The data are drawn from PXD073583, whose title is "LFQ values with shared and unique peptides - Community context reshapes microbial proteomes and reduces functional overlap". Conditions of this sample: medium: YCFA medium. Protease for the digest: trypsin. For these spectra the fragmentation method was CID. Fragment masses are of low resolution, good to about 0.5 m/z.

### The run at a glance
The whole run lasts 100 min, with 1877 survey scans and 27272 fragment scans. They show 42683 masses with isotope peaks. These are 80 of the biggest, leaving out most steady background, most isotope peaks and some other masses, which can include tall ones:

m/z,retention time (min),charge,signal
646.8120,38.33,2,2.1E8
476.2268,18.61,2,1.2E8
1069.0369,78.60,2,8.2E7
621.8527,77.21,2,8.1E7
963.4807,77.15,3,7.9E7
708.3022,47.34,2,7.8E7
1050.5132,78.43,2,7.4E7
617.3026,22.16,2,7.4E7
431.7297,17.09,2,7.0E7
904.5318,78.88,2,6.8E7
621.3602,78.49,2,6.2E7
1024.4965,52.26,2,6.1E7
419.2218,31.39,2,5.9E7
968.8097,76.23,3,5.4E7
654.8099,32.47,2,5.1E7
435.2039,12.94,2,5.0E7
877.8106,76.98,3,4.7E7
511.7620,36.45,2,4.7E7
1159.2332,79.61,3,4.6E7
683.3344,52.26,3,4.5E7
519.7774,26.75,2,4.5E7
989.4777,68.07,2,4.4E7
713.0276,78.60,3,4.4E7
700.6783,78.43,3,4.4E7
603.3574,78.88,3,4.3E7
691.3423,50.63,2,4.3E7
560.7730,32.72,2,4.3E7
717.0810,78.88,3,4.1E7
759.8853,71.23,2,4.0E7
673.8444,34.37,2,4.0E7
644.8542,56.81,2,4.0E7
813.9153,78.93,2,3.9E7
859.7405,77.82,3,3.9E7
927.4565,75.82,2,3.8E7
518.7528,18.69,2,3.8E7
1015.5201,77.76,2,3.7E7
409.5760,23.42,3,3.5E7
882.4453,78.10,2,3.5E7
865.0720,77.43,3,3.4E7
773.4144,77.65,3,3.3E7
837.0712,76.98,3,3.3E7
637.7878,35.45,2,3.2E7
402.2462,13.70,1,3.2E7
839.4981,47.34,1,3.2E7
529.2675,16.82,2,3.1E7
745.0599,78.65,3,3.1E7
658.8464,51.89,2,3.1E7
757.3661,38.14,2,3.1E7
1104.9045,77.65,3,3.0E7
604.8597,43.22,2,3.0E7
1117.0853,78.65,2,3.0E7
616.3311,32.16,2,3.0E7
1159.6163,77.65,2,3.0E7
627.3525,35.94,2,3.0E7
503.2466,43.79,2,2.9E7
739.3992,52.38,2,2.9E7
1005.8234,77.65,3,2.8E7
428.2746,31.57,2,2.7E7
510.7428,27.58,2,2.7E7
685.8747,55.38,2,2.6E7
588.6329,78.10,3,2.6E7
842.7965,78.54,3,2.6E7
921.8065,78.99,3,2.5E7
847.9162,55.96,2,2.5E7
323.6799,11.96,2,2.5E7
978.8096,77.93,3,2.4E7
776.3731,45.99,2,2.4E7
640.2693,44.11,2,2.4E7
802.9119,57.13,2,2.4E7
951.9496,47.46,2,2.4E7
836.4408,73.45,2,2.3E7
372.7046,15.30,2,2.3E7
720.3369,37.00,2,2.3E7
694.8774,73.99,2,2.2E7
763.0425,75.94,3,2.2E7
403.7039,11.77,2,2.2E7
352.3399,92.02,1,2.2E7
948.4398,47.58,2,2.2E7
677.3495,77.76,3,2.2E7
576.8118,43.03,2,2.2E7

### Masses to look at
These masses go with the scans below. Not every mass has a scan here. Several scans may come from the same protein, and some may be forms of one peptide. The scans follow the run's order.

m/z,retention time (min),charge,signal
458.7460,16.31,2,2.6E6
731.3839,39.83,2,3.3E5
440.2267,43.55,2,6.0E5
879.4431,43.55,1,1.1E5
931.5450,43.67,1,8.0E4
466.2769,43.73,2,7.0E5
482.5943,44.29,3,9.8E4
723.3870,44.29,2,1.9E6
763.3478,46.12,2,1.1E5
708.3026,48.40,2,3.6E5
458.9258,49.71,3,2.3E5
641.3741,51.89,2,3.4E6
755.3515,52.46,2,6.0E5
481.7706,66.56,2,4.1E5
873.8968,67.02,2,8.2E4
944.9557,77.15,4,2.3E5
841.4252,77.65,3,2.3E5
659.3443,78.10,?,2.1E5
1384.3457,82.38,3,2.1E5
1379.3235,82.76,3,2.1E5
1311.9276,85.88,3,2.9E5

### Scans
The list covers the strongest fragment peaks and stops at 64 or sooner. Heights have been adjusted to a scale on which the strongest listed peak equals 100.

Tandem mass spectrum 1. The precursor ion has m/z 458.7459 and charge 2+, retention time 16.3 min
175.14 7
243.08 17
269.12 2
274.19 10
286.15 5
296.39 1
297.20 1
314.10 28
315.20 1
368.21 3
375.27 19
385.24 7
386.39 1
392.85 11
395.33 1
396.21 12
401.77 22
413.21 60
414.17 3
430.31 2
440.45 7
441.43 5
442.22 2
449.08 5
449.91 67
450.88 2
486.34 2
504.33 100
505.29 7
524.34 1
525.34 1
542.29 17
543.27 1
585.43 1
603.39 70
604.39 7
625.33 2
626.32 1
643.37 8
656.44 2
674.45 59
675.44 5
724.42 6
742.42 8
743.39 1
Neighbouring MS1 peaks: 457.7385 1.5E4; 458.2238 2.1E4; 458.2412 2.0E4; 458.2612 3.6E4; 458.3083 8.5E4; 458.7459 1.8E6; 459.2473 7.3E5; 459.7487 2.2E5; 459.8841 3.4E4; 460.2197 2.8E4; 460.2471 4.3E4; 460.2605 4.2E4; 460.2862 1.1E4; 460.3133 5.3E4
Fragment matches: {"175.14": "y1+ +R", "274.19": "y2+ +V", "375.27": "y3+ +T", "504.33": "y4+ +E", "603.39": "y5+ +V", "674.45": "y6+ +A", "401.77": "y7++ +Q", "430.31": "y8++ +G", "243.08": "b3+ +GGQ", "314.10": "b4+ +A", "413.21": "b5+ +V", "542.29": "b6+ +E", "643.37": "b7+ +T", "742.42": "b8+ +V", "392.85": "y7-H2O++", "396.21": "b5-NH3+", "625.33": "b7-H2O+", "724.42": "b8-H2O+", "286.15": "a4+", "385.24": "a5+", "449.91": "parent-H2O++", "414.17": "b5+ M+1", "505.29": "y4+ M+1", "543.27": "b6+ M+1", "604.39": "y5+ M+1", "675.44": "y6+ M+1", "743.39": "b8+ M+1"}
Proposed peptides:
  GGQAVETVR	0.99

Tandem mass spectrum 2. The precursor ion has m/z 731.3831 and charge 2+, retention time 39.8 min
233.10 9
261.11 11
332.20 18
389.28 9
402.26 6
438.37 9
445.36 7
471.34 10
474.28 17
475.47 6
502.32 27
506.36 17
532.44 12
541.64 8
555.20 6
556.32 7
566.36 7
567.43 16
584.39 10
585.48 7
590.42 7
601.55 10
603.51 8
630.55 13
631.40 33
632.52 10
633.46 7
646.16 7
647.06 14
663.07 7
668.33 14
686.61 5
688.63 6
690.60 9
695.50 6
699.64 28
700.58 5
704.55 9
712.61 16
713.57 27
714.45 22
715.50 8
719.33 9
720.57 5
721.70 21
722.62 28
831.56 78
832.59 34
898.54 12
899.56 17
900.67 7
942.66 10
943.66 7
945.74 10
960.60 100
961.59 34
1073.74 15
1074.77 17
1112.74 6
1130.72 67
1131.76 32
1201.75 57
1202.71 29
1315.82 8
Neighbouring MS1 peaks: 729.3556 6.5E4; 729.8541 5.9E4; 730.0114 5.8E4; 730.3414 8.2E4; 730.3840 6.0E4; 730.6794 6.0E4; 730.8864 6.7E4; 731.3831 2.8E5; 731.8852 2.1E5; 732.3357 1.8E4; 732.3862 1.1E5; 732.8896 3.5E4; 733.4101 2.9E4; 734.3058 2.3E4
Fragment matches: {"445.36": "y4+", "532.44": "y5+ +S", "633.46": "y6+ +T", "831.56": "y8+ +TP", "960.60": "y9+ +E", "1073.74": "y10+ +L", "1130.72": "y11+ +G", "1201.75": "y12+ +A", "601.55": "y12++", "261.11": "b2+ +M[+15.9949]I", "332.20": "b3+ +A", "389.28": "b4+ +G", "502.32": "b5+ +L", "631.40": "b6+ +E", "1202.71": "b12+", "1315.82": "b13+ +I", "713.57": "y7-NH3+", "942.66": "y9-H2O+", "1112.74": "y11-H2O+", "233.10": "a2+", "474.28": "a5+", "603.51": "a6+", "722.62": "parent-H2O++", "632.52": "b6+ M+1", "832.59": "y8+ M+1", "961.59": "y9+ M+1", "1131.76": "y11+ M+1"}
Proposed peptides:
  M[+15.9949]IAGLETPTSGQIK	0.99

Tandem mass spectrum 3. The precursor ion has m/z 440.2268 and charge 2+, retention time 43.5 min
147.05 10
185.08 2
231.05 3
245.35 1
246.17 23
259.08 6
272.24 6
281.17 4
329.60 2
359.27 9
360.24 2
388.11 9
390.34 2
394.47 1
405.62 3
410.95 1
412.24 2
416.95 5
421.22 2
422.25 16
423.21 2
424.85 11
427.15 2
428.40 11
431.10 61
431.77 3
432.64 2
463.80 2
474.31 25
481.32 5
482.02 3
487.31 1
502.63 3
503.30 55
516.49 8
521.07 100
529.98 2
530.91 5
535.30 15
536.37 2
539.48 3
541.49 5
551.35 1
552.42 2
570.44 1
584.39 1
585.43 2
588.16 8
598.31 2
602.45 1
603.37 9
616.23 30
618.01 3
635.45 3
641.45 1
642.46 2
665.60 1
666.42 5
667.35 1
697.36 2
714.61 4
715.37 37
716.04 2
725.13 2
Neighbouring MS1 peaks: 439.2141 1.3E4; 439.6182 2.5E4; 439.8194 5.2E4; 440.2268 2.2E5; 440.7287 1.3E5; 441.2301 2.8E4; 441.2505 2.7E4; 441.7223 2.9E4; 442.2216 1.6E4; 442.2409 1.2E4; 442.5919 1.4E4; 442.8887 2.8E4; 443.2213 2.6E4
Fragment matches: {"147.05": "y1+ +K", "246.17": "y2+ +V", "359.27": "y3+ +I", "474.31": "y4+ +D", "603.37": "y5+ +E", "521.07": "b4+", "259.08": "b2-H2O+", "388.11": "b3-H2O+", "616.23": "b5-H2O+", "715.37": "b6-H2O+", "431.10": "parent-H2O++", "360.24": "y3+ M+1"}
Proposed peptides:
  EFEDIVK	0.98

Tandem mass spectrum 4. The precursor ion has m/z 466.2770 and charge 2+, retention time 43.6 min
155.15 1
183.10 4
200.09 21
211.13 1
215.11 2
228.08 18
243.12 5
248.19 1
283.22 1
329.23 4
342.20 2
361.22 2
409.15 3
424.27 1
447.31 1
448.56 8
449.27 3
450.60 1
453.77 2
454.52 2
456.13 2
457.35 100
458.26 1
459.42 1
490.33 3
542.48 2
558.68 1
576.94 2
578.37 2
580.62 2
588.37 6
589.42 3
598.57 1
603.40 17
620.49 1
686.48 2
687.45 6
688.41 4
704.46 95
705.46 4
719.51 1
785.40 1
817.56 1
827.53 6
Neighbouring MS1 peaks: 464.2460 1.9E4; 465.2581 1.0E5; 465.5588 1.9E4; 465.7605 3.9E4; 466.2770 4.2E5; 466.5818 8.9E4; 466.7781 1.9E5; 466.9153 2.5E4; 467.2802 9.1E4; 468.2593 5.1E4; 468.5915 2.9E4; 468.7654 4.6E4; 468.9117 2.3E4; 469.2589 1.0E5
Fragment matches: {"248.19": "y2+ +TK", "490.33": "y4+ +EL", "603.40": "y5+ +L", "704.46": "y6+ +T", "228.08": "b2+ +NL", "329.23": "b3+ +T", "686.48": "y6-H2O+", "687.45": "y6-NH3+", "200.09": "a2+", "457.35": "parent-H2O++", "705.46": "y6+ M+1"}
Proposed peptides:
  NLTLELTK	0.99

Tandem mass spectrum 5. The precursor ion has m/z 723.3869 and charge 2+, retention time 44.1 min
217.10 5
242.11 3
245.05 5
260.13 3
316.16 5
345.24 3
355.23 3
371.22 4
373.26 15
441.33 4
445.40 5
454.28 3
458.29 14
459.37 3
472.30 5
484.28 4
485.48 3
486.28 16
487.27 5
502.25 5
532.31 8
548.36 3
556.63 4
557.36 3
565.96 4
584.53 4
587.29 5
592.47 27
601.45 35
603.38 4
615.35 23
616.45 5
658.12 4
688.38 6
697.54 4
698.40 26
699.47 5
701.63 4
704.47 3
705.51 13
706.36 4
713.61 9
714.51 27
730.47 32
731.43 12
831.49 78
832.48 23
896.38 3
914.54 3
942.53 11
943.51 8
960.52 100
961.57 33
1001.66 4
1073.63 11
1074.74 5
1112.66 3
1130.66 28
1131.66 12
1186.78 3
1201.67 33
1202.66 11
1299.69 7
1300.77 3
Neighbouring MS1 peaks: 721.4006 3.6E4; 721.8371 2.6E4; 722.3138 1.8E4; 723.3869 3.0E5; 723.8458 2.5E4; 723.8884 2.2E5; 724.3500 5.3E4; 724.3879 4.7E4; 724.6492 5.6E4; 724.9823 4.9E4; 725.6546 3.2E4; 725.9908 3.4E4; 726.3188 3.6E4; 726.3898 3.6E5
Against scan 2, this peptide measures about 15.99 Da lighter. Shared peaks include scan 2's y4+, y5+, y8+, y9+, y10+, y11+, y12+ and y12++. Moved by the same mass: scan 2's b2+ to 245.05, b3+ to 316.16, b4+ to 373.26, b5+ to 486.28, b6+ to 615.35.
Fragment matches: {"260.13": "y2+ +IK", "445.40": "y4+ +GQ", "532.31": "y5+ +S", "730.47": "y7+ +PT", "831.49": "y8+ +T", "960.52": "y9+ +E", "1073.63": "y10+ +L", "1130.66": "y11+ +G", "565.96": "y11++", "1201.67": "y12+ +A", "601.45": "y12++", "245.05": "b2+ +MI", "316.16": "b3+ +A", "373.26": "b4+ +G", "486.28": "b5+ +L", "615.35": "b6+ +E", "914.54": "b9+ +TPT", "1001.66": "b10+ +S", "1299.69": "b13+ +GQI", "371.22": "y3-NH3+", "942.53": "y9-H2O+", "1112.66": "y11-H2O+", "592.47": "y12-H2O++", "355.23": "b4-H2O+", "698.40": "b7-H2O+", "217.10": "a2+", "345.24": "a4+", "458.29": "a5+", "587.29": "a6+", "688.38": "a7+", "714.51": "parent-H2O++", "487.27": "b5+ M+1", "699.47": "b7-H2O+ M+1", "731.43": "y7+ M+1", "832.48": "y8+ M+1", "961.57": "y9+ M+1", "1074.74": "y10+ M+1", "1131.66": "y11+ M+1", "1202.66": "y12+ M+1", "1300.77": "b13+ M+1"}
Proposed peptides:
  MIAGLETPTSGQIK	0.99

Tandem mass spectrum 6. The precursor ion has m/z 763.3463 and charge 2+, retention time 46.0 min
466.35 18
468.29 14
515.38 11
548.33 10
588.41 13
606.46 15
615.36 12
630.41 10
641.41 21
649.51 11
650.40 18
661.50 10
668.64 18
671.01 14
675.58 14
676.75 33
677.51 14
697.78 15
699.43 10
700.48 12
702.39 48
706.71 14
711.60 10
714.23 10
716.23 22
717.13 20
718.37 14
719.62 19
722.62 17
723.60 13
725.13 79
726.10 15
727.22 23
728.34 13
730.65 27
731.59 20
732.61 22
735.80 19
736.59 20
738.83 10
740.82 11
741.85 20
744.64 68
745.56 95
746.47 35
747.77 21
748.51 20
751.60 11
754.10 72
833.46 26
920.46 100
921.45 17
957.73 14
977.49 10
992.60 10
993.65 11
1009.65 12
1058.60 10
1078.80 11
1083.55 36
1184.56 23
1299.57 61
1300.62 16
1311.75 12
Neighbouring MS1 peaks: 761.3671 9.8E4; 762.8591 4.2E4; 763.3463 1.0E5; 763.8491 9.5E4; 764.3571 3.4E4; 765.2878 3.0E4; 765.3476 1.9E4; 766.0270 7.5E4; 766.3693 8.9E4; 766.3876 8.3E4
Fragment matches: {"468.29": "y4+", "615.36": "y5+ +M[+15.9949]", "702.39": "y6+ +S", "833.46": "y7+ +M", "920.46": "y8+ +S", "1083.55": "y9+ +Y", "1184.56": "y10+ +T", "1299.57": "y11+ +D", "650.40": "y11++", "606.46": "b5+", "1058.60": "b9+", "588.41": "b5-H2O+", "754.10": "parent-H2O++", "921.45": "y8+ M+1", "1300.62": "y11+ M+1"}
Proposed peptides:
  LIDTYSMSM[+15.9949]YSAK	0.98

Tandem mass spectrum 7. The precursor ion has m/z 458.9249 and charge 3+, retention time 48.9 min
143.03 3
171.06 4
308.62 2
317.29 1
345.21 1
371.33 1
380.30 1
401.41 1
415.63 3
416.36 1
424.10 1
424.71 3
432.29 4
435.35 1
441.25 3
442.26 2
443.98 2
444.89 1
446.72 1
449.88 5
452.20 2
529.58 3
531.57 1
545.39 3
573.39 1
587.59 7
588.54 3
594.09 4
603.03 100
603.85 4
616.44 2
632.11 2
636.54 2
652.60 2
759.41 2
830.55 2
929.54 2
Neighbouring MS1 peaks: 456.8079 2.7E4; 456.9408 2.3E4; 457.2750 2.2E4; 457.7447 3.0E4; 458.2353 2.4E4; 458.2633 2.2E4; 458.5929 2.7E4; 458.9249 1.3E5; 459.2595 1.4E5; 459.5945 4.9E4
Fragment matches: {"432.29": "y4+", "545.39": "y5+ +L", "616.44": "y6+ +A", "929.54": "y9+ +PSE", "529.58": "y10++ +K", "603.03": "y11++ +F", "171.06": "b2+ +AV", "759.41": "b7+", "830.55": "b8+ +A", "415.63": "b8++"}
Proposed peptides:
  AVFKPSEALDLGK	0.99

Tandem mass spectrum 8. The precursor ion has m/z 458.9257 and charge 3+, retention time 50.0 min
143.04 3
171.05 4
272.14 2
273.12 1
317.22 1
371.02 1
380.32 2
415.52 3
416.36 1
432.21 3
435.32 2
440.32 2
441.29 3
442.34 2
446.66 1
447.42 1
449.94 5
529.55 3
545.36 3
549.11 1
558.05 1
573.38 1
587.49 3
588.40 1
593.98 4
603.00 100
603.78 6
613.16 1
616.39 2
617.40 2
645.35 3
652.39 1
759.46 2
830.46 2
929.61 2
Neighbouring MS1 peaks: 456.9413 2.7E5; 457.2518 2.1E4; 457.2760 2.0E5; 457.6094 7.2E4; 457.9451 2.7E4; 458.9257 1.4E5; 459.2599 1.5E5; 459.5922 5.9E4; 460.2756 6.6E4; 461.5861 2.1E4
Same precursor as scan 7. Shared peaks include scan 7's b2+, b7+, b8+, y4+, y5+, y6+, y10++ and y11++.
Fragment matches: {"432.21": "y4+", "545.36": "y5+ +L", "616.39": "y6+ +A", "529.55": "y10++", "603.00": "y11++ +F", "171.05": "b2+ +AV", "272.14": "b5++ +FKP", "759.46": "b7+ +SE", "830.46": "b8+ +A", "593.98": "y11-H2O++", "143.04": "a2+"}
Proposed peptides:
  AVFKPSEALDLGK	0.99

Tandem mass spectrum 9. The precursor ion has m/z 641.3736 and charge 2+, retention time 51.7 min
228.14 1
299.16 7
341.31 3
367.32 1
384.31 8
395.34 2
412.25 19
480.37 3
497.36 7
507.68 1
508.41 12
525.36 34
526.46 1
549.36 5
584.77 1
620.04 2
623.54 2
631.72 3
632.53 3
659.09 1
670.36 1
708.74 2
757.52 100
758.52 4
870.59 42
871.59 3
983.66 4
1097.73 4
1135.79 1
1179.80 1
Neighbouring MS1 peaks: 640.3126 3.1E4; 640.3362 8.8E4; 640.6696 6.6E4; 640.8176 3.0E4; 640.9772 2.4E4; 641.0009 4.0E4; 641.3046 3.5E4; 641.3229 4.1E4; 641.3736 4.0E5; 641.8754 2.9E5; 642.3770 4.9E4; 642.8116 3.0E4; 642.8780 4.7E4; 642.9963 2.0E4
Fragment matches: {"757.52": "y7+", "870.59": "y8+ +L", "983.66": "y9+ +I", "1097.73": "y10+ +N", "549.36": "y10++", "299.16": "b3+ +LAN", "412.25": "b4+ +I", "525.36": "b5+ +L", "1135.79": "b11+", "395.34": "b4-NH3+", "508.41": "b5-NH3+", "384.31": "a4+", "497.36": "a5+", "632.53": "parent-H2O++", "526.46": "b5+ M+1", "758.52": "y7+ M+1", "871.59": "y8+ M+1"}
Proposed peptides:
  LANILPIDDAVK	0.99

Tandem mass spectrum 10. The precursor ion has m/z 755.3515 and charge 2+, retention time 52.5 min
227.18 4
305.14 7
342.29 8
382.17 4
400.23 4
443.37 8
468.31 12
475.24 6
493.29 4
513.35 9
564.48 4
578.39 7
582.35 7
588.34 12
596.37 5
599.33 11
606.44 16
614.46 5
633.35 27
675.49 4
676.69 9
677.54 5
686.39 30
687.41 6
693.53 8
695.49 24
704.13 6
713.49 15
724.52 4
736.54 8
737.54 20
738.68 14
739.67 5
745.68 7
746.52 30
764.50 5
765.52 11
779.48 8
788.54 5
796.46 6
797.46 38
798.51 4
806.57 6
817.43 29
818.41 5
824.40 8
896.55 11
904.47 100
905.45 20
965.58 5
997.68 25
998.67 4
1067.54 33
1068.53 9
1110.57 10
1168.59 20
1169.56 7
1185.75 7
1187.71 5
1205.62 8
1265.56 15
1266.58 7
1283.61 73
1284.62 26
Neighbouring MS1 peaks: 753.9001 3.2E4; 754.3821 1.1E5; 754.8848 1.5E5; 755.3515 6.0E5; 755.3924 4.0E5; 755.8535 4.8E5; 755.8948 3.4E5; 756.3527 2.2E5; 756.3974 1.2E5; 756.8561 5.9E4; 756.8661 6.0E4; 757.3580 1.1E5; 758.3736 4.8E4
Relative to scan 6, the neutral mass is about 15.99 Da lighter. Recurring here: scan 6's b5+ and y4+. Shifted by that mass: that scan's y5+ to 599.33, y6+ to 686.39, y7+ to 817.43, y8+ to 904.47, y9+ to 1067.54.
Fragment matches: {"305.14": "y3+ +SAK", "468.31": "y4+ +Y", "599.33": "y5+ +M", "686.39": "y6+ +S", "817.43": "y7+ +M", "904.47": "y8+ +S", "1067.54": "y9+ +Y", "1168.59": "y10+ +T", "1283.61": "y11+ +D", "227.18": "b2+ +LI", "342.29": "b3+ +D", "443.37": "b4+ +T", "606.44": "b5+ +Y", "693.53": "b6+ +S", "824.40": "b7+ +M", "1205.62": "b10+ +SMY", "582.35": "y5-NH3+", "1265.56": "y11-H2O+", "633.35": "y11-H2O++", "588.34": "b5-H2O+", "675.49": "b6-H2O+", "806.57": "b7-H2O+", "1187.71": "b10-H2O+", "578.39": "a5+", "796.46": "a7+", "746.52": "parent-H2O++", "687.41": "y6+ M+1", "818.41": "y7+ M+1", "905.45": "y8+ M+1", "1068.53": "y9+ M+1", "1169.56": "y10+ M+1", "1284.62": "y11+ M+1"}
Proposed peptides:
  LIDTYSMSMYSAK	0.99

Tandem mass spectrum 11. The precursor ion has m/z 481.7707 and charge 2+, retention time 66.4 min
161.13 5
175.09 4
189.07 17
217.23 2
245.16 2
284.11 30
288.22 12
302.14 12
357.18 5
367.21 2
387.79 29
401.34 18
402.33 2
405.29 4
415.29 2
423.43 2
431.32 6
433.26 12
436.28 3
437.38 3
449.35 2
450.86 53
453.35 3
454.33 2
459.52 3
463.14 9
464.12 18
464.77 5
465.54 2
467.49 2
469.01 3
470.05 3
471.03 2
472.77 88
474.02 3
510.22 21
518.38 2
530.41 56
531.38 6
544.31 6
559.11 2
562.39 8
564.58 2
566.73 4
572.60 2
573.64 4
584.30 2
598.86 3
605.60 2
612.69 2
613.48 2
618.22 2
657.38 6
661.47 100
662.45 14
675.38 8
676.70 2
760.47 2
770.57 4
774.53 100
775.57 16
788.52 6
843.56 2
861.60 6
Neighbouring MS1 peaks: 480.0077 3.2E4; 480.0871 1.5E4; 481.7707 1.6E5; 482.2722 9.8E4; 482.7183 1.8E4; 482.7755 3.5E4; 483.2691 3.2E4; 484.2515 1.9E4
Fragment matches: {"175.09": "y1+ +R", "288.22": "y2+ +L", "401.34": "y3+ +L", "530.41": "y4+ +E", "661.47": "y5+ +M", "774.53": "y6+ +L", "387.79": "y6++", "861.60": "y7+ +S", "431.32": "y7++", "189.07": "b2+ +TS", "302.14": "b3+ +L", "433.26": "b4+ +M", "562.39": "b5+ +E", "675.38": "b6+ +L", "788.52": "b7+ +L", "843.56": "y7-H2O+", "284.11": "b3-H2O+", "415.29": "b4-H2O+", "544.31": "b5-H2O+", "657.38": "b6-H2O+", "770.57": "b7-H2O+", "161.13": "a2+", "405.29": "a4+", "472.77": "parent-H2O++", "402.33": "y3+ M+1", "531.38": "y4+ M+1", "662.45": "y5+ M+1", "775.57": "y6+ M+1"}
Proposed peptides:
  TSLMELLR	0.99

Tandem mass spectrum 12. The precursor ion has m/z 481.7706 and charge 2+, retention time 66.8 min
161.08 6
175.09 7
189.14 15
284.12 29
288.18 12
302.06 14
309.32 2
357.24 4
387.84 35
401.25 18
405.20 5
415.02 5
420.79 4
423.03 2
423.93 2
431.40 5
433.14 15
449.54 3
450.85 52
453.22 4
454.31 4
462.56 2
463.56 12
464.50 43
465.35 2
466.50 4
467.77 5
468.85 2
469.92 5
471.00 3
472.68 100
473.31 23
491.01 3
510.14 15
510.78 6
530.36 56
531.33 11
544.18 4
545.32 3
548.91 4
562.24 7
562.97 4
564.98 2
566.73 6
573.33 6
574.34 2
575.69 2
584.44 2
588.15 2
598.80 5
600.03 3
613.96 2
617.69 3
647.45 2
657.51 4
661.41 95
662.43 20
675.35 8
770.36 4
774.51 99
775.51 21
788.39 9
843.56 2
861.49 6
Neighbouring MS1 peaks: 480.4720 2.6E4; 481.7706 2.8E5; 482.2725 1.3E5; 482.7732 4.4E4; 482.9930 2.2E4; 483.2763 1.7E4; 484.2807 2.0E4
Same precursor as scan 11 and at about the same time. Shared peaks include that scan's y1+, y2+, y3+, y4+, y5+, y6+, y6++ and y7+.
Fragment matches: {"175.09": "y1+ +R", "288.18": "y2+ +L", "401.25": "y3+ +L", "530.36": "y4+ +E", "661.41": "y5+ +M", "774.51": "y6+ +L", "387.84": "y6++", "861.49": "y7+ +S", "189.14": "b2+ +TS", "302.06": "b3+ +L", "433.14": "b4+ +M", "562.24": "b5+ +E", "675.35": "b6+ +L", "788.39": "b7+ +L", "284.12": "b3-H2O+", "544.18": "b5-H2O+", "770.36": "b7-H2O+", "161.08": "a2+", "405.20": "a4+", "472.68": "parent-H2O++", "531.33": "y4+ M+1", "662.43": "y5+ M+1", "775.51": "y6+ M+1"}
Proposed peptides:
  TSLMELLR	0.99

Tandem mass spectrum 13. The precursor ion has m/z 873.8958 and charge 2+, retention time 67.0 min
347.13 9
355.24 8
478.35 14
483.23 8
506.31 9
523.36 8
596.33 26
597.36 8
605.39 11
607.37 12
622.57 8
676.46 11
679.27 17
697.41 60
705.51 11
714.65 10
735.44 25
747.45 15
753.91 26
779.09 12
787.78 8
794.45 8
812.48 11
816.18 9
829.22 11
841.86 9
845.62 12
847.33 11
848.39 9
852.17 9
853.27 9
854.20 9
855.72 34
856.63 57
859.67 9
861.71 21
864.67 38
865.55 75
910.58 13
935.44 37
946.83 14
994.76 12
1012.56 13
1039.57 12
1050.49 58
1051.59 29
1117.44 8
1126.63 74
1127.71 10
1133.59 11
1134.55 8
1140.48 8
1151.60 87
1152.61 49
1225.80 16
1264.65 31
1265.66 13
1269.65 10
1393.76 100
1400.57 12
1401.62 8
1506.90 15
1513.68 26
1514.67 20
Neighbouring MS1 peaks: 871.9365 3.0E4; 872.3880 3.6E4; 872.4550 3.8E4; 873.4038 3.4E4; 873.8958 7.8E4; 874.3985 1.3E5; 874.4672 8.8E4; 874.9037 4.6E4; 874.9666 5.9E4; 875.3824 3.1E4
Fragment matches: {"478.35": "y4+", "607.37": "y5+ +E", "735.44": "y6+ +Q", "935.44": "y8+ +AE", "1050.49": "y9+ +D", "1151.60": "y10+ +T", "1264.65": "y11+ +L", "714.65": "y12++ +Y", "845.62": "y14++ +DF", "483.23": "b4+", "596.33": "b5+ +L", "697.41": "b6+ +T", "812.48": "b7+ +D", "1012.56": "b9+ +AE", "1140.48": "b10+ +Q", "1269.65": "b11+ +E", "1400.57": "b12+ +M", "1513.68": "b13+ +I", "1133.59": "y10-H2O+", "679.27": "b6-H2O+", "794.45": "b7-H2O+", "597.36": "b5+ M+1", "1051.59": "y9+ M+1", "1152.61": "y10+ M+1", "1265.66": "y11+ M+1", "1401.62": "b12+ M+1", "1514.67": "b13+ M+1"}
Proposed peptides:
  GDFYLTDAEQEMISK	0.99

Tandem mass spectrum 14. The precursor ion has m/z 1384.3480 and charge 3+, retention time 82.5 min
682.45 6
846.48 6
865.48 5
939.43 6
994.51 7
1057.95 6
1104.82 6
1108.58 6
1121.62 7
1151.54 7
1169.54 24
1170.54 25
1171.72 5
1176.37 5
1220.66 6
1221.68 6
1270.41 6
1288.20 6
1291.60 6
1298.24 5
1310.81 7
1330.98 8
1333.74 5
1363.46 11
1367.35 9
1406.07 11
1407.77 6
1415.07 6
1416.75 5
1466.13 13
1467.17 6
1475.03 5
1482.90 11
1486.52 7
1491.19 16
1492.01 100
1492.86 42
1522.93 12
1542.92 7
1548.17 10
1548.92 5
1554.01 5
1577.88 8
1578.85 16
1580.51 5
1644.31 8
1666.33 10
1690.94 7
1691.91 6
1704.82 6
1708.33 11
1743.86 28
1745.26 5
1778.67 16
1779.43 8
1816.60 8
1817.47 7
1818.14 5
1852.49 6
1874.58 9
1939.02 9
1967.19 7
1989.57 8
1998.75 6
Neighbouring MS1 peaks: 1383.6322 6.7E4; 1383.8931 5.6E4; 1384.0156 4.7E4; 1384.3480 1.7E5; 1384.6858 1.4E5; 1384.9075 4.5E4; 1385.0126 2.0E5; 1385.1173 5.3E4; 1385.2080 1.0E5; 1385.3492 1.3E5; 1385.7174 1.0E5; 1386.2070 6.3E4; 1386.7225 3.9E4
Fragment matches: {"865.48": "y7+", "994.51": "y8+ +E", "1220.66": "y10+ +IL", "1578.85": "y13+ +GN[+0.9840]W", "846.48": "y14++ +L", "1492.01": "y25++", "1548.17": "y26++ +I", "1778.67": "y30++", "1169.54": "b10+", "1466.13": "b25++", "1522.93": "b26++ +I", "1482.90": "y25-H2O++", "1221.68": "b21-H2O++"}
Proposed peptides:
  YGEVM[+15.9949]PDTFIPLLENDSVFFELGN[+0.9840]WILEQAFNETR	0.50
  YGEVM[+15.9949]PDTFIPLLEN[+0.9840]DSVFFELGNWILEQAFNETR	0.30
  YGEVM[+15.9949]PDTFIPLLENDSVFFELGNWILEQAFNETR with an M+1 precursor	0.10
The 1 Da shift has two readings: isotope or deamidation.

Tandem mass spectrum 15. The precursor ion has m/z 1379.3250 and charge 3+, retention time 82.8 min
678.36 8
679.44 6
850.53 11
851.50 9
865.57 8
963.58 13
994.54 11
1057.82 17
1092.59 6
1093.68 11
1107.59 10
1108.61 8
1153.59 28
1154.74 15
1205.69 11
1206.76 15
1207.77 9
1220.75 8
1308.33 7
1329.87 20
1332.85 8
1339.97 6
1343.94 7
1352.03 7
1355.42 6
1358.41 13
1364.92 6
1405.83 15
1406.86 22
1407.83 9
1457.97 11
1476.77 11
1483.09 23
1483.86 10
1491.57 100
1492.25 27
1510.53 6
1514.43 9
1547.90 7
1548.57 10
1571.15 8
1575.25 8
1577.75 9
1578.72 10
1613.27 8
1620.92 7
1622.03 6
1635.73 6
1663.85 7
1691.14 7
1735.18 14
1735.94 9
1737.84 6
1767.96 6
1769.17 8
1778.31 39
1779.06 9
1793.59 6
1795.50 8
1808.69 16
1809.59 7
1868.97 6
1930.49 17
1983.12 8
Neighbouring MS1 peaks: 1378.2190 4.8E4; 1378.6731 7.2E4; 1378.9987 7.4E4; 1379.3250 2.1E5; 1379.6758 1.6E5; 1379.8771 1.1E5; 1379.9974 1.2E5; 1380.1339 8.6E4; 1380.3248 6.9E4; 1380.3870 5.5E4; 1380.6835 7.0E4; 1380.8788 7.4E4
Fragment matches: {"865.57": "y7+", "994.54": "y8+ +E", "1107.59": "y9+ +L", "1220.75": "y10+ +I", "1406.86": "y11+ +W", "1577.75": "y13+ +GN", "1057.82": "y17++", "1491.57": "y25++", "1548.57": "y26++ +I", "1778.31": "y30++", "1153.59": "b10+", "1476.77": "b13+ +PLL", "1308.33": "b23++", "1635.73": "b28++", "1930.49": "b33++", "1108.61": "y9+ M+1", "1154.74": "b10+ M+1", "1407.83": "y11+ M+1", "1578.72": "y13+ M+1"}
Proposed peptides:
  YGEVMPDTFIPLLEN[+0.9840]DSVFFELGNWILEQAFNETR with an M+1 precursor	0.70
  YGEVMPDTFIPLLENDSVFFELGN[+0.9840]WILEQAFNETR with an M+1 precursor	0.20

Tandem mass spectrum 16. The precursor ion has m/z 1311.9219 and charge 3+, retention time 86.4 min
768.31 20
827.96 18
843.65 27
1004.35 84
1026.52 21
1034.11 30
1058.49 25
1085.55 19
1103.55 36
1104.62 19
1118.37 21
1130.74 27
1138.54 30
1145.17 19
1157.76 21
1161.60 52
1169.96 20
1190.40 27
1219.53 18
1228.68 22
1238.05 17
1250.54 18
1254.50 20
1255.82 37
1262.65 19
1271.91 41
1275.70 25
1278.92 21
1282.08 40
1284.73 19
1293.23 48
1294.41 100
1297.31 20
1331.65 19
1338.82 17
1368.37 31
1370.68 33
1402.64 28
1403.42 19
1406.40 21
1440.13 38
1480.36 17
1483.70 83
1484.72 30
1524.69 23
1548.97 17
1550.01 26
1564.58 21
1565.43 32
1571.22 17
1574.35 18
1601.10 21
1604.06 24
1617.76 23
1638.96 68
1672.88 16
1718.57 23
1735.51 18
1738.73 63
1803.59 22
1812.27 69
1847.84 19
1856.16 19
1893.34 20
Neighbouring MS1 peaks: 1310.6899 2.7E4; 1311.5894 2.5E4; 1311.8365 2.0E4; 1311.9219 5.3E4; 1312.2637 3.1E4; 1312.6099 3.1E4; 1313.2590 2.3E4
Fragment matches: none
Proposed peptides: no confident match

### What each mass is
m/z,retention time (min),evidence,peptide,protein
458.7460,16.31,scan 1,GGQAVETVR,ABC transporter (A0A1M6DA52)
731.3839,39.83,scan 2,M[+15.9949]IAGLETPTSGQIK,ABC transporter (A0A1M6DA52)
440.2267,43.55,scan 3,EFEDIVK,ABC transporter (A0A1M6DA52)
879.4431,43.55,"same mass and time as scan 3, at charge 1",EFEDIVK,ABC transporter (A0A1M6DA52)
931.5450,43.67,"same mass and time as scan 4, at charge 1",NLTLELTK,Diguanylate cyclase (GGDEF) domain-containing protein (A0A1M5ZTX6)
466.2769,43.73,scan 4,NLTLELTK,Diguanylate cyclase (GGDEF) domain-containing protein (A0A1M5ZTX6)
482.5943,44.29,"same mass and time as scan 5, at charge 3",MIAGLETPTSGQIK,ABC transporter (A0A1M6DA52)
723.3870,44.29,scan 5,MIAGLETPTSGQIK,ABC transporter (A0A1M6DA52)
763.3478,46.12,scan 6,LIDTYSMSM[+15.9949]YSAK,ABC transporter (A0A1M6DA52)
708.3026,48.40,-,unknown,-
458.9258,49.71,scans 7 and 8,AVFKPSEALDLGK,ABC transporter (A0A1M6DA52)
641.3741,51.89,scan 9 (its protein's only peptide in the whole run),LANILPIDDAVK,Pyruvate-flavodoxin oxidoreductase (G0VP31) (rests on one peptide)
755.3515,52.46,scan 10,LIDTYSMSMYSAK,ABC transporter (A0A1M6DA52)
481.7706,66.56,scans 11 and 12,TSLMELLR,Diguanylate cyclase (GGDEF) domain-containing protein (A0A1M5ZTX6)
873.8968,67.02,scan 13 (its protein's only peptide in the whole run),GDFYLTDAEQEMISK,Beta-glucosidase (A0A1M6AHR0) (rests on one peptide)
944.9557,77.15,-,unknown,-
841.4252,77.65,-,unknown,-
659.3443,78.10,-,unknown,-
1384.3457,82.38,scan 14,YGEVM[+15.9949]PDTFIPLLENDSVFFELGN[+0.9840]WILEQAFNETR (uncertain),Diguanylate cyclase (GGDEF) domain-containing protein (A0A1M5ZTX6)
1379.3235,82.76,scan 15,YGEVMPDTFIPLLEN[+0.9840]DSVFFELGNWILEQAFNETR with an M+1 precursor (uncertain),Diguanylate cyclase (GGDEF) domain-containing protein (A0A1M5ZTX6)
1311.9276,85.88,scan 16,unknown,-

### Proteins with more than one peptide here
- Scans 1, 2, 3, 5, 6, 7, 8 and 10: 5 peptides of ABC transporter (SAMN02745229_03480, A0A1M6DA52, Butyrivibrio fibrisolvens). These scans cover residues 48-61, 159-171, 198-204, 222-230 and 391-403 of its 550 residues.
- Scans 4, 11, 12, 14 and 15: 3 peptides of Diguanylate cyclase (GGDEF) domain-containing protein (SAMN02745229_02668, A0A1M5ZTX6, Butyrivibrio fibrisolvens). These scans cover residues 345-379, 406-413 and 421-428 of its 553 residues.